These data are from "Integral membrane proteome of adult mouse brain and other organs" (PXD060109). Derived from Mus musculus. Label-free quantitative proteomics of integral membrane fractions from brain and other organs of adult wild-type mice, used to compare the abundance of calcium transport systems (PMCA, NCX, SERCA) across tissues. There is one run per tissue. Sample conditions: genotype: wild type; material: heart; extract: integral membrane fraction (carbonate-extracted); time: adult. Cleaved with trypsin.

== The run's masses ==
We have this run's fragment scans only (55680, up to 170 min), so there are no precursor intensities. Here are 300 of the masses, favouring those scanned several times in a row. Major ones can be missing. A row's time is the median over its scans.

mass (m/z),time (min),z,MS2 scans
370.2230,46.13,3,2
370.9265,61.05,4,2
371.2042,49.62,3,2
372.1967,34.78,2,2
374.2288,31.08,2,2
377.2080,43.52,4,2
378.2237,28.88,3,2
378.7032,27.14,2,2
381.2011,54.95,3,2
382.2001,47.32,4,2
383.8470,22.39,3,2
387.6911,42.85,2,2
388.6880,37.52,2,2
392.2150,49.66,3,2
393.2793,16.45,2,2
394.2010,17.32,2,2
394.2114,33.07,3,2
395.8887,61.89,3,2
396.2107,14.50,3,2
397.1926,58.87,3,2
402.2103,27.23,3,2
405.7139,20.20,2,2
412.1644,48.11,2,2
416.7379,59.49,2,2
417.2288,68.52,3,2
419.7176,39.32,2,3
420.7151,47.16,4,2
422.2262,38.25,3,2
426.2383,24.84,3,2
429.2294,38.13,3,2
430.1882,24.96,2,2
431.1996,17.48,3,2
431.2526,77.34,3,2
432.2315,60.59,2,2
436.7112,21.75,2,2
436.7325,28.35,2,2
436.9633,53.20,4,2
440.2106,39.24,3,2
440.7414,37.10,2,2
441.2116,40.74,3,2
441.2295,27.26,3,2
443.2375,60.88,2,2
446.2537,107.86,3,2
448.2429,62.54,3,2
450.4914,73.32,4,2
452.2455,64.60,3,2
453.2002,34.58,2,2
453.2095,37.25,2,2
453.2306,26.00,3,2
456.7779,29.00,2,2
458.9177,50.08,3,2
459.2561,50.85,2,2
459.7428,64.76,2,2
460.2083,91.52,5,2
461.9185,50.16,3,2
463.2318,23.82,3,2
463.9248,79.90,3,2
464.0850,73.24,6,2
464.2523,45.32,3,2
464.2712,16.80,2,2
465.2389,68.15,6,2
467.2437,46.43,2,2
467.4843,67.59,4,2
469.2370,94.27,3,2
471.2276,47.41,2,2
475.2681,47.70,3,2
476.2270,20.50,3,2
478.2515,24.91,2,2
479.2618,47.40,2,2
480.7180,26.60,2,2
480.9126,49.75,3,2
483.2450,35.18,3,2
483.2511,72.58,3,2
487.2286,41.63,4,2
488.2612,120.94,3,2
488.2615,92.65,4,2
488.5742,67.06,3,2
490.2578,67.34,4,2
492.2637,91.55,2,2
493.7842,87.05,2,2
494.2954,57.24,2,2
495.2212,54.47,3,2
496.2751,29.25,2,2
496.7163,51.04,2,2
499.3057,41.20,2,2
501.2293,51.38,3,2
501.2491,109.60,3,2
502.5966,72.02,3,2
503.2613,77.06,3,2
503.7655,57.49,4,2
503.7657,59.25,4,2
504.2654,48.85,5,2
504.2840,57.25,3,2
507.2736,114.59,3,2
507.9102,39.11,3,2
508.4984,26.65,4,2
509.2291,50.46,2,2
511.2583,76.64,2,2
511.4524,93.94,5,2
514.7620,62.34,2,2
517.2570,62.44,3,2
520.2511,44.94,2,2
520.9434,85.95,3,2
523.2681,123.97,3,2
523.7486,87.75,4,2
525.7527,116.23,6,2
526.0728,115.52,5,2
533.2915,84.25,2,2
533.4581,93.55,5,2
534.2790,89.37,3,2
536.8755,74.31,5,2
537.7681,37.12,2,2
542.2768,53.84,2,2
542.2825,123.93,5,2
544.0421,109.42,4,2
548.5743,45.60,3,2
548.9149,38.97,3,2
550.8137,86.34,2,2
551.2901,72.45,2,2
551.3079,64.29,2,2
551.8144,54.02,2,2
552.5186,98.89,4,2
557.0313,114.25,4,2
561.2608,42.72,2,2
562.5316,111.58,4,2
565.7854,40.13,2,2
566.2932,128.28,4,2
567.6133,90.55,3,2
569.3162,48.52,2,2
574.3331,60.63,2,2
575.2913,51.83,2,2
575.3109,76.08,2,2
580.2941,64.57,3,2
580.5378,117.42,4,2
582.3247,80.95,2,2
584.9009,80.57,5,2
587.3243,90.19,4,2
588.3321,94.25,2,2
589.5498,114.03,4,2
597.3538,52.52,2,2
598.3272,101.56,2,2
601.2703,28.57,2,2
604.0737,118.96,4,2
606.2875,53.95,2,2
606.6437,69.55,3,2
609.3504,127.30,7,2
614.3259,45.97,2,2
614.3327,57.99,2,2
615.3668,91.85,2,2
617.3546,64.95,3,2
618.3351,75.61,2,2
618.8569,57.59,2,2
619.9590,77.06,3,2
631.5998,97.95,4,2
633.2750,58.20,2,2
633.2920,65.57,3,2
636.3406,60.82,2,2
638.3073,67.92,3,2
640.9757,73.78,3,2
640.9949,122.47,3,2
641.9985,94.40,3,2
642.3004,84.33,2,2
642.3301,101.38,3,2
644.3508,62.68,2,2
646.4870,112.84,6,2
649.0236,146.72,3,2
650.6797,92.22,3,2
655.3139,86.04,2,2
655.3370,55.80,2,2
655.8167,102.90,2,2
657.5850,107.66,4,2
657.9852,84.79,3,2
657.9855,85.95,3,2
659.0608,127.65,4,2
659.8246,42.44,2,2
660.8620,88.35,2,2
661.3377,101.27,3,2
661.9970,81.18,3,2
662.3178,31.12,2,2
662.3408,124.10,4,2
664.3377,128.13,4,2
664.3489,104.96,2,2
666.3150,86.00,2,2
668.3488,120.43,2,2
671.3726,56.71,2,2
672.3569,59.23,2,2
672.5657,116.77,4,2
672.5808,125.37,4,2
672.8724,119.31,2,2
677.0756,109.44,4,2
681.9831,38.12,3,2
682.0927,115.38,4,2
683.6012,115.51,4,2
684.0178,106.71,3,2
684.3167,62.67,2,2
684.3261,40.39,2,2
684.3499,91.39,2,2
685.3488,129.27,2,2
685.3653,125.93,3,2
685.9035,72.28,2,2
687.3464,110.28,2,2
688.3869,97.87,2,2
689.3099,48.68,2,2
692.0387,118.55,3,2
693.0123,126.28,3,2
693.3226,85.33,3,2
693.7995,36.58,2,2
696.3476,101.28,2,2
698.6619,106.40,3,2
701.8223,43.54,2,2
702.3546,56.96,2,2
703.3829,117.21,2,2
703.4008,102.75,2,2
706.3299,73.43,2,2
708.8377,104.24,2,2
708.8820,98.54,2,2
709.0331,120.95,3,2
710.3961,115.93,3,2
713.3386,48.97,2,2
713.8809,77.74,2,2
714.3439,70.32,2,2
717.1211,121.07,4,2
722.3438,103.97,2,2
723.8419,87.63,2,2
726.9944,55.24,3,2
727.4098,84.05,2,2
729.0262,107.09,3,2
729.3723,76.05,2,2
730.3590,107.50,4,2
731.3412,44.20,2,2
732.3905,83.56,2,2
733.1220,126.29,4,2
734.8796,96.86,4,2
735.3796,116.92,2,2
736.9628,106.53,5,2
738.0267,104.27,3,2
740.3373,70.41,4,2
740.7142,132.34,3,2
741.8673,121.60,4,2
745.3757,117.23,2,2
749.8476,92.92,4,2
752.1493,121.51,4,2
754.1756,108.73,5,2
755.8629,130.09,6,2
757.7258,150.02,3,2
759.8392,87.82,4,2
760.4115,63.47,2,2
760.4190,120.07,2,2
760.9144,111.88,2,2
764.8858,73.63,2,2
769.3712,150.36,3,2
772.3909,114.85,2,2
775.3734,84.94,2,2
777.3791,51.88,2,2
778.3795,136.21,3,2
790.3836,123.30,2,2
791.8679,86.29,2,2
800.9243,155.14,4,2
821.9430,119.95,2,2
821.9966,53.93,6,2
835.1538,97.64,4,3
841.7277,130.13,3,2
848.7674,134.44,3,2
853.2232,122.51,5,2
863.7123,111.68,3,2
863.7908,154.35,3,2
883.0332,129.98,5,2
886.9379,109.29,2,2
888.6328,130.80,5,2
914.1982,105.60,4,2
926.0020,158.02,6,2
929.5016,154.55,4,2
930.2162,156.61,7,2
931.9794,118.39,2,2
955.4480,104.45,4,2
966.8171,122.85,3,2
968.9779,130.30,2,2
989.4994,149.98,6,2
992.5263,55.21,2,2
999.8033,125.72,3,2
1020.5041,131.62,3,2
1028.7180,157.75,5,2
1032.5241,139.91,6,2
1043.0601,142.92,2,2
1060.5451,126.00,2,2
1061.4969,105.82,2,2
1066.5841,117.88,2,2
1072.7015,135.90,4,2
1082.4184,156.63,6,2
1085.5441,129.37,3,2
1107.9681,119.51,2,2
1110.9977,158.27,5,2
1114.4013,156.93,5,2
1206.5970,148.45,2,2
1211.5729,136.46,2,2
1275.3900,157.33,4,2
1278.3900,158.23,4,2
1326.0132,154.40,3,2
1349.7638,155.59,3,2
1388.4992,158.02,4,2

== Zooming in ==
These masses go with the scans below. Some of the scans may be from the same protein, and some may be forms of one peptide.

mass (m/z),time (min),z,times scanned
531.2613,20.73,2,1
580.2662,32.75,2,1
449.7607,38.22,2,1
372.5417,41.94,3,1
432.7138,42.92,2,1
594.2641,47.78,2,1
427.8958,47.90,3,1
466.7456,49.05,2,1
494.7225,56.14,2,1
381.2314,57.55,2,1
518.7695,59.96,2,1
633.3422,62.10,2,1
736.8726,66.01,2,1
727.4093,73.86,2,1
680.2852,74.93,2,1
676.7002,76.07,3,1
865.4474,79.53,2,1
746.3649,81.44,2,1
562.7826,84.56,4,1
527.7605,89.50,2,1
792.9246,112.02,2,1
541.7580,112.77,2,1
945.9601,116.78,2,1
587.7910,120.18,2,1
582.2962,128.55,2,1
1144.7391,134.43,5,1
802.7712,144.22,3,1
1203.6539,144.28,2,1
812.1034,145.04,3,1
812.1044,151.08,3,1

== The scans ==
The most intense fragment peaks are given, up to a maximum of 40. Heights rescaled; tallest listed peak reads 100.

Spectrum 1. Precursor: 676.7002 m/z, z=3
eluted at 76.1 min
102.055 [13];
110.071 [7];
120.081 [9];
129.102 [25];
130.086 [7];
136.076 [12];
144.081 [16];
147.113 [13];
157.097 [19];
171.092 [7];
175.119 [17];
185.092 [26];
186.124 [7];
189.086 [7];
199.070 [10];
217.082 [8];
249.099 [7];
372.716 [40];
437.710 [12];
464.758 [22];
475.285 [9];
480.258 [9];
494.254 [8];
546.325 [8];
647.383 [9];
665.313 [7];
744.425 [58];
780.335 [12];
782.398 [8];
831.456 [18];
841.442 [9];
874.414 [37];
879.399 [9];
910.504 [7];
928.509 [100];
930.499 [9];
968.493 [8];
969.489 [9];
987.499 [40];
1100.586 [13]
Matched peaks: [(102.055, "immonium E"), (129.102, "y1-18"), (130.086, "y1-17"), (147.113, "y1"), (157.097, "PS-28 internal"), (185.092, "PS internal"), (186.124, "GK internal"), (189.086, "TS internal"), (199.070, "SE-18 internal"), (217.082, "SE internal"), (372.716, "y7^2"), (437.710, "b8^2"), (464.758, "y9^2"), (475.285, "y4"), (494.254, "b9^2"), (546.325, "y5"), (744.425, "y7"), (831.456, "y8"), (874.414, "b8"), (910.504, "y9-18"), (928.509, "y9"), (969.489, "b9-18"), (987.499, "b9"), (1100.586, "b10")]
Best candidate: LGKETSEELLPSPTATQVK [0.99]
Protein: NADH dehydrogenase [ubiquinone] 1 alpha subcomplex assembly factor 2 (Ndufaf2, Q59J78)

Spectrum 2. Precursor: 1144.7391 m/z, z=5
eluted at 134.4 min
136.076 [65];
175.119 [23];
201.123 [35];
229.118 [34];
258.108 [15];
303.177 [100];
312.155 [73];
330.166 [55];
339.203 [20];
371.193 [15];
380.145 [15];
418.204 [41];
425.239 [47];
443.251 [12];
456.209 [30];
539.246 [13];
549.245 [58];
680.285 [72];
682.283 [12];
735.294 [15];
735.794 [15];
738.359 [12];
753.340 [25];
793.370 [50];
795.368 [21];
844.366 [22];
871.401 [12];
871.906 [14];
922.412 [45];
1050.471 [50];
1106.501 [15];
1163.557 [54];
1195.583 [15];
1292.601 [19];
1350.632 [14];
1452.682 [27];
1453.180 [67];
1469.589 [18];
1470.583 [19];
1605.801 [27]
Matched peaks: -
Best candidate: unidentified

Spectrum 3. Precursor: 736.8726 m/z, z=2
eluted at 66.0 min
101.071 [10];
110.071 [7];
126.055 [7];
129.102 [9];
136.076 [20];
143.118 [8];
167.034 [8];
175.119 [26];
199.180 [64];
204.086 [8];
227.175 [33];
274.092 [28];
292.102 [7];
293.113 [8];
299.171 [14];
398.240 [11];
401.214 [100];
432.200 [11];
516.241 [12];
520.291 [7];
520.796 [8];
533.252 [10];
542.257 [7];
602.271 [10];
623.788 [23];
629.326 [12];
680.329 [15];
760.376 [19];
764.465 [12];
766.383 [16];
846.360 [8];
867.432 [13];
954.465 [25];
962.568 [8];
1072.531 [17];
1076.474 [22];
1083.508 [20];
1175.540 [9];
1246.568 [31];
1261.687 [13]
Matched peaks: [(110.071, "immonium H"), (136.076, "immonium Y"), (175.119, "y1"), (199.180, "a2"), (227.175, "b2"), (293.113, "YE internal"), (401.214, "y3"), (516.241, "y4"), (533.252, "y9-18^2"), (542.257, "y9^2"), (623.788, "y10^2"), (629.326, "y5"), (680.329, "y11^2"), (766.383, "y6"), (867.432, "y7"), (954.465, "y8"), (1072.531, "b9"), (1083.508, "y9"), (1246.568, "y10")]
Best candidate: ILYESTHLDPER [0.99]
Protein: Cytochrome c oxidase assembly protein COX20, mitochondrial (Cox20, Q9D7J4)

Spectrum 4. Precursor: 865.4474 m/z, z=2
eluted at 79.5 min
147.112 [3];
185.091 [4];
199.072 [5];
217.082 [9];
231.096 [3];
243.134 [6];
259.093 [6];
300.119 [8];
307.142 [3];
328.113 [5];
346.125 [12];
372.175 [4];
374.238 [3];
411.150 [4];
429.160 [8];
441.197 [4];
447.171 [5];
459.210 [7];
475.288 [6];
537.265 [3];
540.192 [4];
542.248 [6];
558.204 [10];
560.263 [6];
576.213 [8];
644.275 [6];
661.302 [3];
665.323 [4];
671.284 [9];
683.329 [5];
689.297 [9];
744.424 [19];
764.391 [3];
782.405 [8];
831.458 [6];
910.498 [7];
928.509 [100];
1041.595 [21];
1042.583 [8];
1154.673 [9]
Compared with scan 1, this peptide measures about 298.20 Da lighter. The peaks in common include that scan's y1, y4, y7, y8 and y9. Shifted by that mass: that scan's b8 to 576.213 (b5 here), b9 to 689.297 (b6 here).
Matched peaks: [(147.112, "y1"), (185.091, "PS internal"), (199.072, "SE-18 internal"), (217.082, "SE internal"), (231.096, "b2"), (243.134, "EL internal"), (259.093, "EE internal"), (300.119, "b3-18"), (328.113, "SEE-18 internal"), (346.125, "SEE internal"), (372.175, "EEL internal"), (374.238, "y3"), (429.160, "b4-18"), (447.171, "b4"), (459.210, "SEEL internal"), (475.288, "y4"), (558.204, "b5-18"), (576.213, "b5"), (661.302, "a6"), (671.284, "b6-18"), (689.297, "b6"), (744.424, "y7"), (831.458, "y8"), (910.498, "y9-18"), (928.509, "y9"), (1041.595, "y10"), (1154.673, "y11")]
Best candidate: ETSEELLPSPTATQVK [0.99]
Protein: NADH dehydrogenase [ubiquinone] 1 alpha subcomplex assembly factor 2 (Ndufaf2, Q59J78)

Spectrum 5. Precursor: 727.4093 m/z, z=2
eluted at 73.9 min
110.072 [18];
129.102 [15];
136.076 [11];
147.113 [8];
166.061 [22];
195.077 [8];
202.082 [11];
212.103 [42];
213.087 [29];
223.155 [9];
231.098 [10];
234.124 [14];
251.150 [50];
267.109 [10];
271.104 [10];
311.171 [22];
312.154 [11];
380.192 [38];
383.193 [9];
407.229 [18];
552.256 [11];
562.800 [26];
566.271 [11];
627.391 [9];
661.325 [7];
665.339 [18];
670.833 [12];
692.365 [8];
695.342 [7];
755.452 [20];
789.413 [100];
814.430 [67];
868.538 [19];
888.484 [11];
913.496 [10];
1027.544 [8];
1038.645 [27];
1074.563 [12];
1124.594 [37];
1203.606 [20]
Matched peaks: [(129.102, "y1-18"), (147.113, "y1"), (202.082, "b2"), (627.391, "y5"), (755.452, "y6"), (868.538, "y7"), (1038.645, "y9")]
Best candidate: NSS(fo)VGLIQLNRPK [0.25]; alternatively anything else [0.75]
Protein: Enoyl-CoA hydratase, mitochondrial (Echs1, Q8BH95), if the peptide is right

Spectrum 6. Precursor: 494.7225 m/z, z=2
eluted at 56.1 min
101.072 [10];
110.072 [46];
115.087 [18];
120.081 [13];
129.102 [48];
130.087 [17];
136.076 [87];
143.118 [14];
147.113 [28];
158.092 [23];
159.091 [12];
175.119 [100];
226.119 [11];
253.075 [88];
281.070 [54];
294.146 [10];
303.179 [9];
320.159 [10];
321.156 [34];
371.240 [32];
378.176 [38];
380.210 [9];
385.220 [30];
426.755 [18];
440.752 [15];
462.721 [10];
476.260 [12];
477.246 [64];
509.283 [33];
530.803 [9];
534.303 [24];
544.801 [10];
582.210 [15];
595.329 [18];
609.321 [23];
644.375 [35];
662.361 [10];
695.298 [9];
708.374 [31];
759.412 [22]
Matched peaks: [(110.072, "immonium H"), (120.081, "immonium F"), (129.102, "y1-18"), (130.087, "y1-17"), (147.113, "y1"), (253.075, "a2"), (281.070, "b2"), (294.146, "y2"), (462.721, "prec-64^2"), (582.210, "b5"), (644.375, "y6-64"), (695.298, "b6"), (708.374, "y6")]
Best candidate: C(pyrocam)HPGFIM(ox)K [0.65]; alternatively anything else [0.35]
Protein: Complement component receptor 1-like protein (Cr1l, Q64735), if the peptide is right

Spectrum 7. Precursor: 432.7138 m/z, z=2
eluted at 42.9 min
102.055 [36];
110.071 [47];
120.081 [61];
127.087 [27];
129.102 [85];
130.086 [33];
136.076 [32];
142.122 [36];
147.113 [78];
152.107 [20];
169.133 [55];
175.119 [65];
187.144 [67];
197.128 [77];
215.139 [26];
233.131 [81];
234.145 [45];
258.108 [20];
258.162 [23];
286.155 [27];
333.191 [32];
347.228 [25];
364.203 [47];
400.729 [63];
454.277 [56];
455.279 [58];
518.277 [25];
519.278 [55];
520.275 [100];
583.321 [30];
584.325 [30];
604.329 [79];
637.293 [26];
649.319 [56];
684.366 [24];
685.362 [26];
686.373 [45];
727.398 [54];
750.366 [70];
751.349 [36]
Matched peaks: [(102.055, "immonium E"), (120.081, "immonium F"), (175.119, "y1"), (637.293, "y5"), (751.349, "y6")]
Best candidate: LNEFADR [0.80]; alternatively ASWTNASK [0.05]; alternatively anything else [0.15]
Different peptides fit this precursor.
Protein: Sodium channel protein type 7 subunit alpha (Scn7a, B1AYL1), if the peptide is right

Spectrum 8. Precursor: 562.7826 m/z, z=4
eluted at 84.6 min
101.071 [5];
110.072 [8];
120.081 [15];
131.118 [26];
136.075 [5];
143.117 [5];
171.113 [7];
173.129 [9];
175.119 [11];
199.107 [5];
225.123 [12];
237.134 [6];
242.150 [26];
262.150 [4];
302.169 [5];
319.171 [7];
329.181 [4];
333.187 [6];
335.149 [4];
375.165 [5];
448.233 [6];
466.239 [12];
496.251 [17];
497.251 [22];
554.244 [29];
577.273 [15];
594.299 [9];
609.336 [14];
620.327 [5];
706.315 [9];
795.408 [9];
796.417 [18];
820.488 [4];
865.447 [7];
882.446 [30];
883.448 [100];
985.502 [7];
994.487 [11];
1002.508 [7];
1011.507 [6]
Matched peaks: [(101.071, "immonium Q"), (110.072, "immonium H"), (120.081, "immonium F"), (171.113, "a2"), (175.119, "y1"), (199.107, "b2"), (262.150, "y2"), (319.171, "y3"), (448.233, "y4-18"), (466.239, "y4"), (577.273, "y5-17"), (594.299, "y5"), (865.447, "y8"), (1002.508, "y9")]
Best candidate: TPSDPENGLVHVHTGIQFGSR [0.90]
Protein: Complement component receptor 1-like protein (Cr1l, Q64735)
Further peaks fit a co-eluting peptide: LQSWLYASR, charge 2, m/z 562.30; its peaks: b2 242.150, b3 329.181, y3 333.187, y4 496.251, y5 609.336, y6 795.408, y7 882.446

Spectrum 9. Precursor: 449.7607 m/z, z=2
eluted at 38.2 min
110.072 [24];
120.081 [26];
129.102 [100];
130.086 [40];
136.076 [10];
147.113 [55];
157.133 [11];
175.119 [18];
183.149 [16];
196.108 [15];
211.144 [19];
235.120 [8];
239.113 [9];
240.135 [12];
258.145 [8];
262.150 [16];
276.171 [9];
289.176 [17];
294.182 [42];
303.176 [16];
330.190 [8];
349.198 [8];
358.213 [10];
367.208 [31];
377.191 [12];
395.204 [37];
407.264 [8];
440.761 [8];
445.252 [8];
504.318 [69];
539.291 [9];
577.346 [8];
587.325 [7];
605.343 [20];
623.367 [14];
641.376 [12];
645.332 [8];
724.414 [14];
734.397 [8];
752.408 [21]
Matched peaks: [(110.072, "immonium H"), (120.081, "immonium F"), (129.102, "a1"), (130.086, "y1-17"), (147.113, "y1"), (183.149, "PL-28 internal"), (211.144, "PL internal"), (235.120, "HP internal"), (239.113, "TH internal"), (240.135, "b2-18"), (258.145, "b2"), (276.171, "y2-18"), (294.182, "y2"), (303.176, "b5^2"), (358.213, "PLF internal"), (367.208, "a3"), (377.191, "b3-18"), (395.204, "b3"), (407.264, "y3"), (504.318, "y4"), (577.346, "a5"), (587.325, "b5-18"), (605.343, "b5"), (641.376, "y5"), (724.414, "y6-18"), (734.397, "b6-18"), (752.408, "b6")]
Best candidate: (fo)-KTHPLFK [0.45]; alternatively K(fo)THPLFK [0.40]; alternatively anything else [0.15]
Same sequence; the site is what is uncertain.
Protein: Cytochrome b (Mt-Cyb, P00158)

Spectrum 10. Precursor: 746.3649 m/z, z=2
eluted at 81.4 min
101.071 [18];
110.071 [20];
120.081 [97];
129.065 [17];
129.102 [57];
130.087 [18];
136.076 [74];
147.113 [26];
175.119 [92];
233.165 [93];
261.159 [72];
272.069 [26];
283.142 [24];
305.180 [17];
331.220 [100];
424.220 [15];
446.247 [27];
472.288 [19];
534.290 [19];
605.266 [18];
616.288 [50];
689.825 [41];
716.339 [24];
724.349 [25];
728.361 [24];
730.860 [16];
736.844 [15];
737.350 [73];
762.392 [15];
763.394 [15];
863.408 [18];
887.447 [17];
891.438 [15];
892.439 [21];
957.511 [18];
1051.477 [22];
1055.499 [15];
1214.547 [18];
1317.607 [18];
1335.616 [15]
Matched peaks: [(120.081, "immonium F"), (136.076, "immonium Y"), (175.119, "y1"), (233.165, "a2"), (261.159, "b2"), (331.220, "y2"), (424.220, "b3"), (446.247, "y3"), (616.288, "y10^2"), (689.825, "y11^2"), (863.408, "y7-17"), (1051.477, "y9-17"), (1214.547, "y10-17"), (1317.607, "b11")]
Best candidate: LFYSTFATDDRR [0.99]
Protein: Enoyl-CoA hydratase, mitochondrial (Echs1, Q8BH95)

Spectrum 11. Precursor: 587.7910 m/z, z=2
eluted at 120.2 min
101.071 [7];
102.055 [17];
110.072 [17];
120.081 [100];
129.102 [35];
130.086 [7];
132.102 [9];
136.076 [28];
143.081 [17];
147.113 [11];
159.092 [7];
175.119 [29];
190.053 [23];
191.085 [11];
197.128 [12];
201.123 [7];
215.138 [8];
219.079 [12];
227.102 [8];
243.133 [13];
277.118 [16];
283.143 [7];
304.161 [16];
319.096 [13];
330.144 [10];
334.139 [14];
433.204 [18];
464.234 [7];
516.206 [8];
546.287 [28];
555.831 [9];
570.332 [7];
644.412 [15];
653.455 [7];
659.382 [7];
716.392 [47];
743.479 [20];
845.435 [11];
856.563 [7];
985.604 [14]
Matched peaks: [(101.071, "immonium Q"), (102.055, "immonium E"), (120.081, "immonium F"), (175.119, "y1"), (215.138, "LE-28 internal"), (243.133, "LE internal"), (277.118, "FE internal"), (304.161, "y2"), (330.144, "b3"), (334.139, "FEG internal"), (433.204, "y3"), (516.206, "b5"), (546.287, "y4"), (716.392, "y6"), (845.435, "y7")]
Best candidate: (pyro)-QAFEGLLEER [0.99]
Protein: Mitoguardin 2 (Miga2, Q8BK03)

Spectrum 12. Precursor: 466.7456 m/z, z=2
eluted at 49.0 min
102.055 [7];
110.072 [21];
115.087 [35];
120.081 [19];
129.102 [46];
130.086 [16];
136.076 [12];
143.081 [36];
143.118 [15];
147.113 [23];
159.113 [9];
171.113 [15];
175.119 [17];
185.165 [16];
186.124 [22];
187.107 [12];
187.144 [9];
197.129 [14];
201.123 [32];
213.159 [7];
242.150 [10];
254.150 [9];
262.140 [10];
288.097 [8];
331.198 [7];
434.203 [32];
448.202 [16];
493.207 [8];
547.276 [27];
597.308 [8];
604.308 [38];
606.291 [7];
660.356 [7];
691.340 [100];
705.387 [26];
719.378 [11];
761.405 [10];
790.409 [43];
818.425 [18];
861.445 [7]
Matched peaks: -
Best candidate: not identified
Part of the spectrum fits: IGTLVGEDK, charge 2, m/z 466.26; its peaks: y1 147.113, b2 171.113, y2 262.140, y4 448.202, y5 547.276, y6 660.356, y7 761.405, y8 818.425

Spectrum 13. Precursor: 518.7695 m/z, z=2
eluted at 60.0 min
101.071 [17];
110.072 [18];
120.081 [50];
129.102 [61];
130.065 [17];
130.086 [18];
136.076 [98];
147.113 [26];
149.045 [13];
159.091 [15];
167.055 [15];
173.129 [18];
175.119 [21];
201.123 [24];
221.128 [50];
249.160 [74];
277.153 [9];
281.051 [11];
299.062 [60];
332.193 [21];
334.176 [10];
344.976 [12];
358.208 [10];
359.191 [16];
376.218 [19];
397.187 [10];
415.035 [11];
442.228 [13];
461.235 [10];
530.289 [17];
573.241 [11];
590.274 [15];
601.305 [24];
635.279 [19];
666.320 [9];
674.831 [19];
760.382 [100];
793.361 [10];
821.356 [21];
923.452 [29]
Matched peaks: [(101.071, "immonium Q"), (129.102, "y1-18"), (130.086, "y1-17"), (136.076, "immonium Y"), (147.113, "y1"), (249.160, "a2"), (277.153, "b2"), (332.193, "y3"), (334.176, "b3"), (461.235, "y4"), (590.274, "y5"), (760.382, "y7"), (923.452, "y8")]
Best candidate: LYGLEEGQK [0.99]
Protein: Coiled-coil domain-containing protein 141 (Ccdc141, E9Q8Q6)

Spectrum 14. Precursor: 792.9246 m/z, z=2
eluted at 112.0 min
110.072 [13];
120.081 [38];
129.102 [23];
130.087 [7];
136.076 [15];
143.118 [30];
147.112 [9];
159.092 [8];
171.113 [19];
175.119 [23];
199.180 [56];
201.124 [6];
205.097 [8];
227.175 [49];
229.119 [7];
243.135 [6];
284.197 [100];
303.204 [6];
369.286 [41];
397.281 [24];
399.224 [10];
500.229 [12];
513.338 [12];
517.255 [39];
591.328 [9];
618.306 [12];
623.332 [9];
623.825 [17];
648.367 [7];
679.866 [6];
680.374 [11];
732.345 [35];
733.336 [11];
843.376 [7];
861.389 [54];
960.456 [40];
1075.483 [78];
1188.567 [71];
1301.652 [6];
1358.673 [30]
Matched peaks: [(143.118, "LG-28 internal"), (171.113, "LG internal"), (175.119, "y1"), (199.180, "a2"), (201.124, "LD-28 internal"), (227.175, "b2"), (229.119, "LD internal"), (284.197, "b3"), (369.286, "a4"), (397.281, "b4"), (399.224, "GILD internal"), (500.229, "y4-17"), (517.255, "y4"), (618.306, "y5"), (732.345, "y6"), (843.376, "y7-18"), (861.389, "y7"), (960.456, "y8"), (1075.483, "y9"), (1188.567, "y10"), (1301.652, "y11"), (1358.673, "y12")]
Best candidate: LLGILDVENTPC(pam)AR [0.70]; alternatively anything else [0.30]
Protein: Cytochrome c oxidase assembly protein COX20, mitochondrial (Cox20, Q9D7J4), if the peptide is right

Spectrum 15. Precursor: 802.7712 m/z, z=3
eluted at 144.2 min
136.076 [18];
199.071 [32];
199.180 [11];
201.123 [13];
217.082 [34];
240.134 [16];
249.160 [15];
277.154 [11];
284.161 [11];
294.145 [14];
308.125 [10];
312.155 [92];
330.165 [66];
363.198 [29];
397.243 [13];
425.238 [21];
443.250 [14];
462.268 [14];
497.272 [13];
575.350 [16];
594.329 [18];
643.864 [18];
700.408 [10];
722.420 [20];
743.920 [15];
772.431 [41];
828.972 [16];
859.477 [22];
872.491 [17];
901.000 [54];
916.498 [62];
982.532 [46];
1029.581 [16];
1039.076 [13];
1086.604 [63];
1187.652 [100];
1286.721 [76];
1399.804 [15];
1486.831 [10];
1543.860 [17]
Matched peaks: [(136.076, "immonium Y"), (199.071, "b2-18"), (201.123, "SI internal"), (217.082, "b2"), (249.160, "LY-28 internal"), (277.154, "LY internal"), (308.125, "YGS internal"), (312.155, "b3-18"), (330.165, "b3"), (363.198, "y3"), (425.238, "b4-18"), (443.250, "b4"), (462.268, "y4"), (575.350, "y5"), (594.329, "y11^2"), (643.864, "y12^2"), (700.408, "y13^2"), (722.420, "y6"), (743.920, "y14^2"), (772.431, "y15^2"), (828.972, "y16^2"), (859.477, "y7"), (872.491, "y17^2"), (901.000, "y18^2"), (916.498, "y8"), (982.532, "y19^2"), (1029.581, "y9"), (1039.076, "y20^2"), (1086.604, "y10"), (1187.652, "y11"), (1286.721, "y12"), (1399.804, "y13"), (1486.831, "y14"), (1543.860, "y15")]
Best candidate: ESILYGSLGSIVTGLGHFLVTSR [0.99]
Protein: Cytochrome c oxidase assembly protein COX20, mitochondrial (Cox20, Q9D7J4)

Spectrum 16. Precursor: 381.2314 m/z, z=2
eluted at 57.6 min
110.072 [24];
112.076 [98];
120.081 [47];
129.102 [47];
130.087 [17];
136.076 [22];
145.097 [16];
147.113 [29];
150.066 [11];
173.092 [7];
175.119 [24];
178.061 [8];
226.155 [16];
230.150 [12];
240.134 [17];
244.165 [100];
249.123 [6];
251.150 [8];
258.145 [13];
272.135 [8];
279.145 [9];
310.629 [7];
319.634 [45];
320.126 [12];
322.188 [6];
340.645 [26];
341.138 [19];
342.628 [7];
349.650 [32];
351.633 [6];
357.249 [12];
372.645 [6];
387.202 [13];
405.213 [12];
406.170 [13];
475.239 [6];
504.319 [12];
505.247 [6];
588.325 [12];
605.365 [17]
Matched peaks: [(120.081, "immonium F"), (129.102, "y1-18"), (130.087, "y1-17"), (147.113, "y1"), (226.155, "y2-18"), (230.150, "a3"), (240.134, "b3-18"), (244.165, "y2"), (258.145, "b3"), (357.249, "y3"), (387.202, "b4-18"), (405.213, "b4"), (504.319, "y4")]
Best candidate: SIGFLPK [0.95]
Protein: General transcription factor 3C polypeptide 1 (Gtf3c1, Q8K284)

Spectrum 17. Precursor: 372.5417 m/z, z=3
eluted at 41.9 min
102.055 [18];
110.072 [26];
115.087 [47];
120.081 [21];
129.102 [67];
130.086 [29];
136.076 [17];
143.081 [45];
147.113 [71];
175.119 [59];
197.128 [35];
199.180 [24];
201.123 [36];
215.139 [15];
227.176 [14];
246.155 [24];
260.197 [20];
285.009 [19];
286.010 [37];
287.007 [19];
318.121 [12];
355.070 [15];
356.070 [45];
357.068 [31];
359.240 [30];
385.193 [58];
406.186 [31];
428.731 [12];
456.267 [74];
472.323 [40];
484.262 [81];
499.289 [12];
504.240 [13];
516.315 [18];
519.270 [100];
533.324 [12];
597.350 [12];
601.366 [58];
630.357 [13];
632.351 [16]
Matched peaks: [(175.119, "y1"), (318.121, "y2-17"), (385.193, "b4"), (406.186, "y3"), (456.267, "a5"), (484.262, "b5"), (519.270, "y4"), (597.350, "b6"), (632.351, "y5")]
Best candidate: RGGNVILAC(cam)R [0.99]
Protein: Retinol dehydrogenase 13 (Rdh13, Q8CEE7)

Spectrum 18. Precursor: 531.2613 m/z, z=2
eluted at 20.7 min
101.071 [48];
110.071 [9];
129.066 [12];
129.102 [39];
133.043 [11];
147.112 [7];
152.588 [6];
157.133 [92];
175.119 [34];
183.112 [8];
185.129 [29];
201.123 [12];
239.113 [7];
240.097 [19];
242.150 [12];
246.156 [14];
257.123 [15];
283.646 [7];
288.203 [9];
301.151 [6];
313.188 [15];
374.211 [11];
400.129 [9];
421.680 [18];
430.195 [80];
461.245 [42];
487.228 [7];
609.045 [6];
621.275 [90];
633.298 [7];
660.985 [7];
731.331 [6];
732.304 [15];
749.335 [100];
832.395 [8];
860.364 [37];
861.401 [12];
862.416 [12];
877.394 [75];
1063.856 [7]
Matched peaks: [(101.071, "immonium Q"), (133.043, "immonium C(cam)"), (157.133, "a2"), (175.119, "y1"), (185.129, "b2"), (242.150, "LQ internal"), (246.156, "y2"), (257.123, "QQ internal"), (313.188, "b3"), (374.211, "y3"), (430.195, "y7-18^2"), (461.245, "y4"), (487.228, "y8-17^2"), (621.275, "y5"), (731.331, "y6-18"), (732.304, "y6-17"), (749.335, "y6"), (860.364, "y7-17"), (877.394, "y7")]
Best candidate: ALQQC(cam)SQAR [0.99]
Protein: Coiled-coil domain-containing protein 141 (Ccdc141, E9Q8Q6)

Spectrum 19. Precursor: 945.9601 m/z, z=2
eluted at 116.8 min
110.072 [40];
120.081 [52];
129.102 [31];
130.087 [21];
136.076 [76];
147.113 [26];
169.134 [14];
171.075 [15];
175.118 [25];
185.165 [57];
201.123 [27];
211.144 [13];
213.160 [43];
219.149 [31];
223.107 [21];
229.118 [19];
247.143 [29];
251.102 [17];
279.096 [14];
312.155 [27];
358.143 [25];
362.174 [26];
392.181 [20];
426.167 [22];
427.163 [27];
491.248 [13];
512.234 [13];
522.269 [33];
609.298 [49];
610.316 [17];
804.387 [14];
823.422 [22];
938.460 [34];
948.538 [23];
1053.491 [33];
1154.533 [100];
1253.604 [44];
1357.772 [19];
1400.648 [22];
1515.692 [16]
Matched peaks: [(120.081, "immonium F"), (136.076, "immonium Y"), (175.118, "y1"), (185.165, "a2"), (201.123, "VT internal"), (213.160, "b2"), (219.149, "FV-28 internal"), (223.107, "YS-28 internal"), (247.143, "FV internal"), (251.102, "YS internal"), (279.096, "YD internal"), (362.174, "DFV internal"), (392.181, "LYD internal"), (426.167, "YDF internal"), (491.248, "b4"), (522.269, "y4"), (609.298, "y5"), (823.422, "y7"), (938.460, "y8"), (1053.491, "y9"), (1154.533, "y10"), (1253.604, "y11"), (1400.648, "y12"), (1515.692, "y13")]
Best candidate: VLYDFVTDDTISPYSR [0.99]
Protein: Sphingolipid delta(4)-desaturase DES1 (Degs1, O09005)

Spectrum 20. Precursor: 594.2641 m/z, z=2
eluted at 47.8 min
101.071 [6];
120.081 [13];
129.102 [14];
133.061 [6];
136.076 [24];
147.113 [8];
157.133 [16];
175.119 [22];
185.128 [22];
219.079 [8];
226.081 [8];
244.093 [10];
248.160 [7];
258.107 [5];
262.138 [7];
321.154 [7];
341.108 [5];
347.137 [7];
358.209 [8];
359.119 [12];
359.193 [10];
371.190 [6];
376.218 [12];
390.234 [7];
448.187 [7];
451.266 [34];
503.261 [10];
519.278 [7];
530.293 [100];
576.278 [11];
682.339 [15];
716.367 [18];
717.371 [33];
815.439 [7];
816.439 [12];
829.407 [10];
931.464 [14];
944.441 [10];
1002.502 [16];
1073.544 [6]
Matched peaks: [(101.071, "immonium Q"), (120.081, "immonium F"), (129.102, "y1-18"), (136.076, "immonium Y"), (147.113, "y1"), (226.081, "b2-18"), (244.093, "b2"), (262.138, "y2"), (341.108, "b3-18"), (359.119, "b3"), (390.234, "y3"), (519.278, "y4"), (682.339, "y5"), (829.407, "y6"), (944.441, "y7")]
Best candidate: (fo)-SQDFYEKDK [0.55]; alternatively S(fo)QDFYEKDK [0.35]
Same sequence; the site is what is uncertain.
Protein: NADH dehydrogenase [ubiquinone] 1 alpha subcomplex assembly factor 2 (Ndufaf2, Q59J78)

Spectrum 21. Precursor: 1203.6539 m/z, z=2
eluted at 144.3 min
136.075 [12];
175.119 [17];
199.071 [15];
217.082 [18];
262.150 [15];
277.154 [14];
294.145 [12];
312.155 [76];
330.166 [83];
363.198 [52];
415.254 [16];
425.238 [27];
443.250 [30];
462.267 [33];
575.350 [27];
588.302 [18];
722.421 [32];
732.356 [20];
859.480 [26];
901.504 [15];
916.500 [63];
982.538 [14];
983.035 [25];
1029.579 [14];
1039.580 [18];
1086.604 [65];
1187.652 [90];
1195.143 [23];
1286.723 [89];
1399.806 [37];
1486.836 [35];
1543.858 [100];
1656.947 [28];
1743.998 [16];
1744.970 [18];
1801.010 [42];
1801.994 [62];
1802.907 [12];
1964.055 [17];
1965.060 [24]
Same neutral mass as scan 15, in a different charge state and at about the same time. Recurring here: scan 15's y9, y10, y11, y12, y13, y14, y15 and y19^2.
Matched peaks: [(136.075, "immonium Y"), (175.119, "y1"), (199.071, "b2-18"), (217.082, "b2"), (262.150, "y2"), (277.154, "LY internal"), (312.155, "b3-18"), (330.166, "b3"), (363.198, "y3"), (415.254, "a4"), (425.238, "b4-18"), (443.250, "b4"), (462.267, "y4"), (575.350, "y5"), (588.302, "b5-18"), (722.421, "y6"), (732.356, "b7-18"), (859.480, "y7"), (916.500, "y8"), (982.538, "y19^2"), (983.035, "y19^2 M+1"), (1029.579, "y9"), (1086.604, "y10"), (1187.652, "y11"), (1195.143, "prec-17^2"), (1286.723, "y12"), (1399.806, "y13"), (1486.836, "y14"), (1543.858, "y15"), (1656.947, "y16"), (1801.010, "y18"), (1964.055, "y19"), (1965.060, "y19 M+1")]
Best candidate: ESILYGSLGSIVTGLGHFLVTSR [0.99]
Protein: Cytochrome c oxidase assembly protein COX20, mitochondrial (Cox20, Q9D7J4)

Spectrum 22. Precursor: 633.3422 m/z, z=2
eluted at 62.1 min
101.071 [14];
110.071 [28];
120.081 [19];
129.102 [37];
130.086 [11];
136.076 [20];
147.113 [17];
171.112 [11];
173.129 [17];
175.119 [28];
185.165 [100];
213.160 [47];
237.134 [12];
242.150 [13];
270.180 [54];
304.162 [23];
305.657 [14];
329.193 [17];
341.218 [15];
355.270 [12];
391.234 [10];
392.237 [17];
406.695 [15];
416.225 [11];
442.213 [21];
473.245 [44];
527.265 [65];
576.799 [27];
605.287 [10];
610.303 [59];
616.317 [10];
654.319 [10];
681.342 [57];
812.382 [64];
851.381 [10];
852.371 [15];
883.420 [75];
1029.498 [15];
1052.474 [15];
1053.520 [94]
Matched peaks: [(110.071, "immonium H"), (171.112, "GL internal"), (175.119, "y1"), (185.165, "a2"), (213.160, "b2"), (242.150, "GLA internal"), (270.180, "b3"), (305.657, "y6^2"), (329.193, "y3"), (341.218, "VGLA internal"), (406.695, "y8^2"), (416.225, "y4"), (442.213, "y9^2"), (473.245, "y5"), (527.265, "y11^2"), (576.799, "y12^2"), (610.303, "y6"), (681.342, "y7"), (812.382, "y8"), (883.420, "y9"), (1053.520, "y11")]
Best candidate: LVGLAMAHGSPGR [0.99]
Protein: Retinol dehydrogenase 13 (Rdh13, Q8CEE7)

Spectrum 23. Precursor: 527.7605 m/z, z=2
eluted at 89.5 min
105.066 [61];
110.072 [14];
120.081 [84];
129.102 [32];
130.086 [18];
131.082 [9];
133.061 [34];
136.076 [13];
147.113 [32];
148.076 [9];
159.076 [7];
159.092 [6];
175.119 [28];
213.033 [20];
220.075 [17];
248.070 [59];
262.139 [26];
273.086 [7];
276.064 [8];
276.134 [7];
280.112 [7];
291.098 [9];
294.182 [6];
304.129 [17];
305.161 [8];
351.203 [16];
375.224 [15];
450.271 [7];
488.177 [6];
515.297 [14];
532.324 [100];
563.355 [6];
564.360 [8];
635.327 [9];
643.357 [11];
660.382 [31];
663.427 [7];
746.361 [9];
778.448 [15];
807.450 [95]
Matched peaks: [(120.081, "immonium F"), (175.119, "y1"), (220.075, "a2"), (248.070, "b2"), (276.134, "FQ internal"), (305.161, "y2-17"), (515.297, "y4-17"), (532.324, "y4"), (643.357, "y5-17"), (660.382, "y5"), (807.450, "y6")]
Best candidate: SC(cam)FQPLFR [0.99]
Protein: Protein NDRG2 (Ndrg2, Q9QYG0)

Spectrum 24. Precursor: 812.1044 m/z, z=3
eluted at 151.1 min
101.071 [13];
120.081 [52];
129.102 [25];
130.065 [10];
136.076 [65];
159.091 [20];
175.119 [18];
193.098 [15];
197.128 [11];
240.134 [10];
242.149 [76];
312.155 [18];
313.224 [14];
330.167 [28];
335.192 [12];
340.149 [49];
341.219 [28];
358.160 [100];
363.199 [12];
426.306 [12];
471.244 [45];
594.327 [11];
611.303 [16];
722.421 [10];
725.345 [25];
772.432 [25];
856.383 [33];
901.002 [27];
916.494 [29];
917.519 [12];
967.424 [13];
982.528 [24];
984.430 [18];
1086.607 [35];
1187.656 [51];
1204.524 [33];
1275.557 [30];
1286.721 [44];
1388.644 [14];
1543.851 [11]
Relative to scan 21, this peptide measures about 28.00 Da heavier. Shared peaks include scan 21's y3, y6, y8, y10, y11, y12, y15 and y19^2. Moved by the same mass: that scan's b3 to 358.160, b4 to 471.244.
Matched peaks: [(120.081, "immonium F"), (136.076, "immonium Y"), (175.119, "y1"), (330.167, "a3"), (340.149, "b3-18"), (358.160, "b3"), (363.199, "y3"), (471.244, "b4"), (594.327, "y11^2"), (722.421, "y6"), (772.432, "y15^2"), (901.002, "y18^2"), (916.494, "y8"), (982.528, "y19^2"), (1086.607, "y10"), (1187.656, "y11"), (1286.721, "y12"), (1543.851, "y15")]
Best candidate: (fo)-ESILYGSLGSIVTGLGHFLVTSR [0.65]; alternatively ES(fo)ILYGSLGSIVTGLGHFLVTSR [0.20]; alternatively anything else [0.15]
Same sequence; the site is what is uncertain.
Protein: Cytochrome c oxidase assembly protein COX20, mitochondrial (Cox20, Q9D7J4)

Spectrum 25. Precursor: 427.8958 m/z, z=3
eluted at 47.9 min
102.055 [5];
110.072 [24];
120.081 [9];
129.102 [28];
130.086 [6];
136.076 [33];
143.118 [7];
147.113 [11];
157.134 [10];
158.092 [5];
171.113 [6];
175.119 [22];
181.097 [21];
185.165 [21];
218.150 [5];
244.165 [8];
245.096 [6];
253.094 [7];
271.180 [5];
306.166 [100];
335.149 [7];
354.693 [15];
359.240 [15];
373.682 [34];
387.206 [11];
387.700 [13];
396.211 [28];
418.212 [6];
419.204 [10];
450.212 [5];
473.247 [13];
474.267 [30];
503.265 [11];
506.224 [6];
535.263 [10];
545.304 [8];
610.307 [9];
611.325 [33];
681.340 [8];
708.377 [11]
Relative to scan 22, this peptide measures about 16.00 Da heavier. The peaks in common include scan 22's y1, y5, y6 and y7. Shifted by that mass, divided by the ion's charge: that scan's y9^2 to 450.212, y11^2 to 535.263.
Matched peaks: [(110.072, "immonium H"), (158.092, "y1-17"), (175.119, "y1"), (185.165, "a2"), (396.211, "b8-18^2"), (418.212, "y9-64^2"), (450.212, "y9^2"), (473.247, "y5"), (503.265, "y11-64^2"), (535.263, "y11^2"), (610.307, "y6"), (681.340, "y7")]
Best candidate: LVGLAM(ox)AHGSPGR [0.99]
Protein: Retinol dehydrogenase 13 (Rdh13, Q8CEE7)

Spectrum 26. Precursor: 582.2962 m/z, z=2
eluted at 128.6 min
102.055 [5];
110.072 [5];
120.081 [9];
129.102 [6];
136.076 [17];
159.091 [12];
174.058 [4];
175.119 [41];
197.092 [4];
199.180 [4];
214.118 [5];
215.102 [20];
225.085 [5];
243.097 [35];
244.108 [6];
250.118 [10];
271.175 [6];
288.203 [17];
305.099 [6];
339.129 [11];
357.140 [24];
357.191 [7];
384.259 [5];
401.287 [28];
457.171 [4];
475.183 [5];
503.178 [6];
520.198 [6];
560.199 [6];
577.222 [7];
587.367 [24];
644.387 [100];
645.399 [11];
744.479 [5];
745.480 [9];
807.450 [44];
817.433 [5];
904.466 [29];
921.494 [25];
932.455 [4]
Matched peaks: [(136.076, "immonium Y"), (159.091, "immonium W"), (175.119, "y1"), (214.118, "VN internal"), (215.102, "a2"), (225.085, "b2-18"), (243.097, "b2"), (244.108, "GW internal"), (271.175, "y2-17"), (288.203, "y2"), (339.129, "b3-18"), (357.140, "b3"), (357.191, "GWL internal"), (384.259, "y3-17"), (401.287, "y3"), (503.178, "b4-17"), (560.199, "b5-17"), (577.222, "b5"), (587.367, "y4"), (644.387, "y5"), (807.450, "y6"), (904.466, "y7-17"), (921.494, "y7")]
Best candidate: (fo)-DVNYGWLIR [0.85]; alternatively anything else [0.15]
Protein: Cytochrome b (Mt-Cyb, P00158)

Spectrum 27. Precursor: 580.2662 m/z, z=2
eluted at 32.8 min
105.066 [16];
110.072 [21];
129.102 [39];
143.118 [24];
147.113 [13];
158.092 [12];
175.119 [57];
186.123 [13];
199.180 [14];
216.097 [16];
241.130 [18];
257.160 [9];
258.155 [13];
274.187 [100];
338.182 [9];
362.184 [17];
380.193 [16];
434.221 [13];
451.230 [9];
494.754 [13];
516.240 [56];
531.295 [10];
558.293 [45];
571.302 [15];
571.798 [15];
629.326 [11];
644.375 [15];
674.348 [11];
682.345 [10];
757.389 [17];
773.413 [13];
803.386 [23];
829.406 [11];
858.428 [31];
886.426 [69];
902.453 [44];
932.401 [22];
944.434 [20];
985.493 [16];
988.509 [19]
Matched peaks: [(129.102, "y1-18"), (147.113, "y1"), (216.097, "b2"), (682.345, "y5"), (829.406, "y6"), (944.434, "y7")]
Best candidate: SQDFYEKDK [0.90]
Protein: NADH dehydrogenase [ubiquinone] 1 alpha subcomplex assembly factor 2 (Ndufaf2, Q59J78)

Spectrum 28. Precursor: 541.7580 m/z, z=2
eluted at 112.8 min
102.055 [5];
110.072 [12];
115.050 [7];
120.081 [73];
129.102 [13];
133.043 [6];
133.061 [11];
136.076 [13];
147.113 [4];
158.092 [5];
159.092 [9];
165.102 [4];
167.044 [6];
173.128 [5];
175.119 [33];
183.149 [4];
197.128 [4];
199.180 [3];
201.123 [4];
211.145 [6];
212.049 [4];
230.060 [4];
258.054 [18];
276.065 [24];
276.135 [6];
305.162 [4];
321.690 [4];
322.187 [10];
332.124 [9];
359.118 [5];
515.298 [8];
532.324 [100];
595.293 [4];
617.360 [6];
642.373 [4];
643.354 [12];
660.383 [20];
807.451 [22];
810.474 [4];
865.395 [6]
Compared with scan 23, the neutral mass is about 28.00 Da heavier. The peaks in common include scan 23's y1, y4, y5 and y6. Shifted by that mass: scan 23's b2 to 276.065.
Matched peaks: [(120.081, "immonium F"), (133.043, "immonium C(cam)"), (158.092, "y1-17"), (175.119, "y1"), (183.149, "PL-28 internal"), (211.145, "PL internal"), (258.054, "b2-18"), (276.065, "b2"), (276.135, "FQ internal"), (305.162, "y2-17"), (322.187, "y2"), (515.298, "y4-17"), (532.324, "y4"), (643.354, "y5-17"), (660.383, "y5"), (807.451, "y6")]
Best candidate: (fo)-SC(cam)FQPLFR [0.80]; alternatively S(fo)C(cam)FQPLFR [0.10]
Same sequence; the site is what is uncertain.
Protein: Protein NDRG2 (Ndrg2, Q9QYG0)

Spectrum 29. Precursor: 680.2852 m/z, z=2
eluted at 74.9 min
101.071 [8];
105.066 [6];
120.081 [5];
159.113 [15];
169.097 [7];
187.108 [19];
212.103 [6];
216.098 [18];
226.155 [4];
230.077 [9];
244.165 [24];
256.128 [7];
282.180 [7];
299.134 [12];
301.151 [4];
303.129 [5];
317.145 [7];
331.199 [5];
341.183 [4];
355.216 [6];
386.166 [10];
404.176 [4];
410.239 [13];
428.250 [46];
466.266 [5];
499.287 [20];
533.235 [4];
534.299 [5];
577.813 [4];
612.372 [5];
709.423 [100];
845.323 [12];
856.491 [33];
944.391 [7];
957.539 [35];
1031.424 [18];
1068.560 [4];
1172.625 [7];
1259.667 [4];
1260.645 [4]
Matched peaks: -
Best candidate: unidentified
Part of the spectrum fits: VSSQTFPLAPSPK, charge 2, m/z 679.87; its peaks: b2 187.108, y2 244.165, y3 331.199, y4 428.250, y5 499.287, y6 612.372, y7 709.423, y8 856.491, y9 957.539, y11 1172.625, y12 1259.667

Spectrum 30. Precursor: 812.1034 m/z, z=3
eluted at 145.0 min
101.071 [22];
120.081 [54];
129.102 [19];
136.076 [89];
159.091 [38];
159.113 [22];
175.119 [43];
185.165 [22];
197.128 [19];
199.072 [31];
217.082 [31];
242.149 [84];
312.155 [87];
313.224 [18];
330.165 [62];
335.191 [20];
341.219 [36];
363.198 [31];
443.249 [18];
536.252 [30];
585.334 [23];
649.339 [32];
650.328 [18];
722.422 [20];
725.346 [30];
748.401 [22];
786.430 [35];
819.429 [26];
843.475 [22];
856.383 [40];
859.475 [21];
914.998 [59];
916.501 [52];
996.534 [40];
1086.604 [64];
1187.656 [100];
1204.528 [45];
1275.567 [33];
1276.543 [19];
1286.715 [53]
Relative to scan 21, this peptide measures about 28.00 Da heavier. Recurring here: scan 21's y1, y3, y6, y7, y8, y10, y11 and y12. Moved by the same mass, divided by the ion's charge: scan 21's y19^2 to 996.534.
Matched peaks: [(120.081, "immonium F"), (136.076, "immonium Y"), (175.119, "y1"), (199.072, "b2-18"), (217.082, "b2"), (312.155, "b3-18"), (330.165, "b3"), (363.198, "y3"), (443.249, "b4"), (722.422, "y6"), (786.430, "y15^2"), (859.475, "y7"), (914.998, "y18^2"), (916.501, "y8"), (996.534, "y19^2"), (1086.604, "y10"), (1187.656, "y11"), (1286.715, "y12")]
Best candidate: ESILYGSLGS(fo)IVTGLGHFLVTSR [0.85]; alternatively anything else [0.15]
Protein: Cytochrome c oxidase assembly protein COX20, mitochondrial (Cox20, Q9D7J4)

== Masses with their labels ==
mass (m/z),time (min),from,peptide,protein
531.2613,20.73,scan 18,ALQQC(cam)SQAR,Ccdc141
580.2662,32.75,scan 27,SQDFYEKDK,Ndufaf2
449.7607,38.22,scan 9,(fo)-KTHPLFK (site uncertain),Mt-Cyb
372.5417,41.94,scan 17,RGGNVILAC(cam)R,Rdh13
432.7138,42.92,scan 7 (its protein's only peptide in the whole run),LNEFADR (uncertain),"Scn7a, if the peptide is right (rests on one peptide)"
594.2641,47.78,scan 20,(fo)-SQDFYEKDK (site uncertain),Ndufaf2
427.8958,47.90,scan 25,LVGLAM(ox)AHGSPGR,Rdh13
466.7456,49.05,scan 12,no label,-
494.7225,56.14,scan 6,C(pyrocam)HPGFIM(ox)K (uncertain),"Cr1l, if the peptide is right"
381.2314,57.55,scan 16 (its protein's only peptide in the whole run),SIGFLPK,Gtf3c1 (rests on one peptide)
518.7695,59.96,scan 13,LYGLEEGQK,Ccdc141
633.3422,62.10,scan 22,LVGLAMAHGSPGR,Rdh13
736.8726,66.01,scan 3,ILYESTHLDPER,Cox20
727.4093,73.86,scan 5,NSS(fo)VGLIQLNRPK (only a guess),"Echs1, if the peptide is right"
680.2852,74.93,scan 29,no label,-
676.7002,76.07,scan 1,LGKETSEELLPSPTATQVK,Ndufaf2
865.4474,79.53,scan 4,ETSEELLPSPTATQVK,Ndufaf2
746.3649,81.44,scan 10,LFYSTFATDDRR,Echs1
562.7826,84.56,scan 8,TPSDPENGLVHVHTGIQFGSR,Cr1l
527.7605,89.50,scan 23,SC(cam)FQPLFR,Ndrg2
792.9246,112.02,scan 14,LLGILDVENTPC(pam)AR (uncertain),"Cox20, if the peptide is right"
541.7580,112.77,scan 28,(fo)-SC(cam)FQPLFR (site uncertain),Ndrg2
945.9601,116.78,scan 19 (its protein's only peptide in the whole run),VLYDFVTDDTISPYSR,Degs1 (rests on one peptide)
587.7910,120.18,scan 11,(pyro)-QAFEGLLEER,Miga2
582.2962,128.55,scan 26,(fo)-DVNYGWLIR,Mt-Cyb
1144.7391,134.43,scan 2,no label,-
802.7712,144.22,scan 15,ESILYGSLGSIVTGLGHFLVTSR,Cox20
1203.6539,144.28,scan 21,ESILYGSLGSIVTGLGHFLVTSR,Cox20
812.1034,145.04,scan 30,ESILYGSLGS(fo)IVTGLGHFLVTSR,Cox20
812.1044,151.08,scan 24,(fo)-ESILYGSLGSIVTGLGHFLVTSR (site uncertain),Cox20

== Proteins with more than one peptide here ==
- Scans 1, 4, 20 and 27: 3 peptides of NADH dehydrogenase [ubiquinone] 1 alpha subcomplex assembly factor 2 (Ndufaf2, Q59J78). These scans cover residues 102-129 of its 168 residues.
- Scans 3, 15, 21, 24 and 30: 2 peptides of Cytochrome c oxidase assembly protein COX20, mitochondrial (Cox20, Q9D7J4). These scans cover residues 31-53 and 98-109 of its 117 residues. Scan 14 may belong here too.
- Scans 9 and 26: 2 peptides of Cytochrome b (Mt-Cyb, P00158). These scans cover residues 6-12 and 72-80 of its 381 residues.
- Scans 13 and 18: 2 peptides of Coiled-coil domain-containing protein 141 (Ccdc141, E9Q8Q6). These scans cover residues 1080-1088 and 1332-1340 of its 1531 residues.
- Scans 17, 22 and 25: 2 peptides of Retinol dehydrogenase 13 (Rdh13, Q8CEE7). These scans cover residues 61-70 and 316-328 of its 334 residues.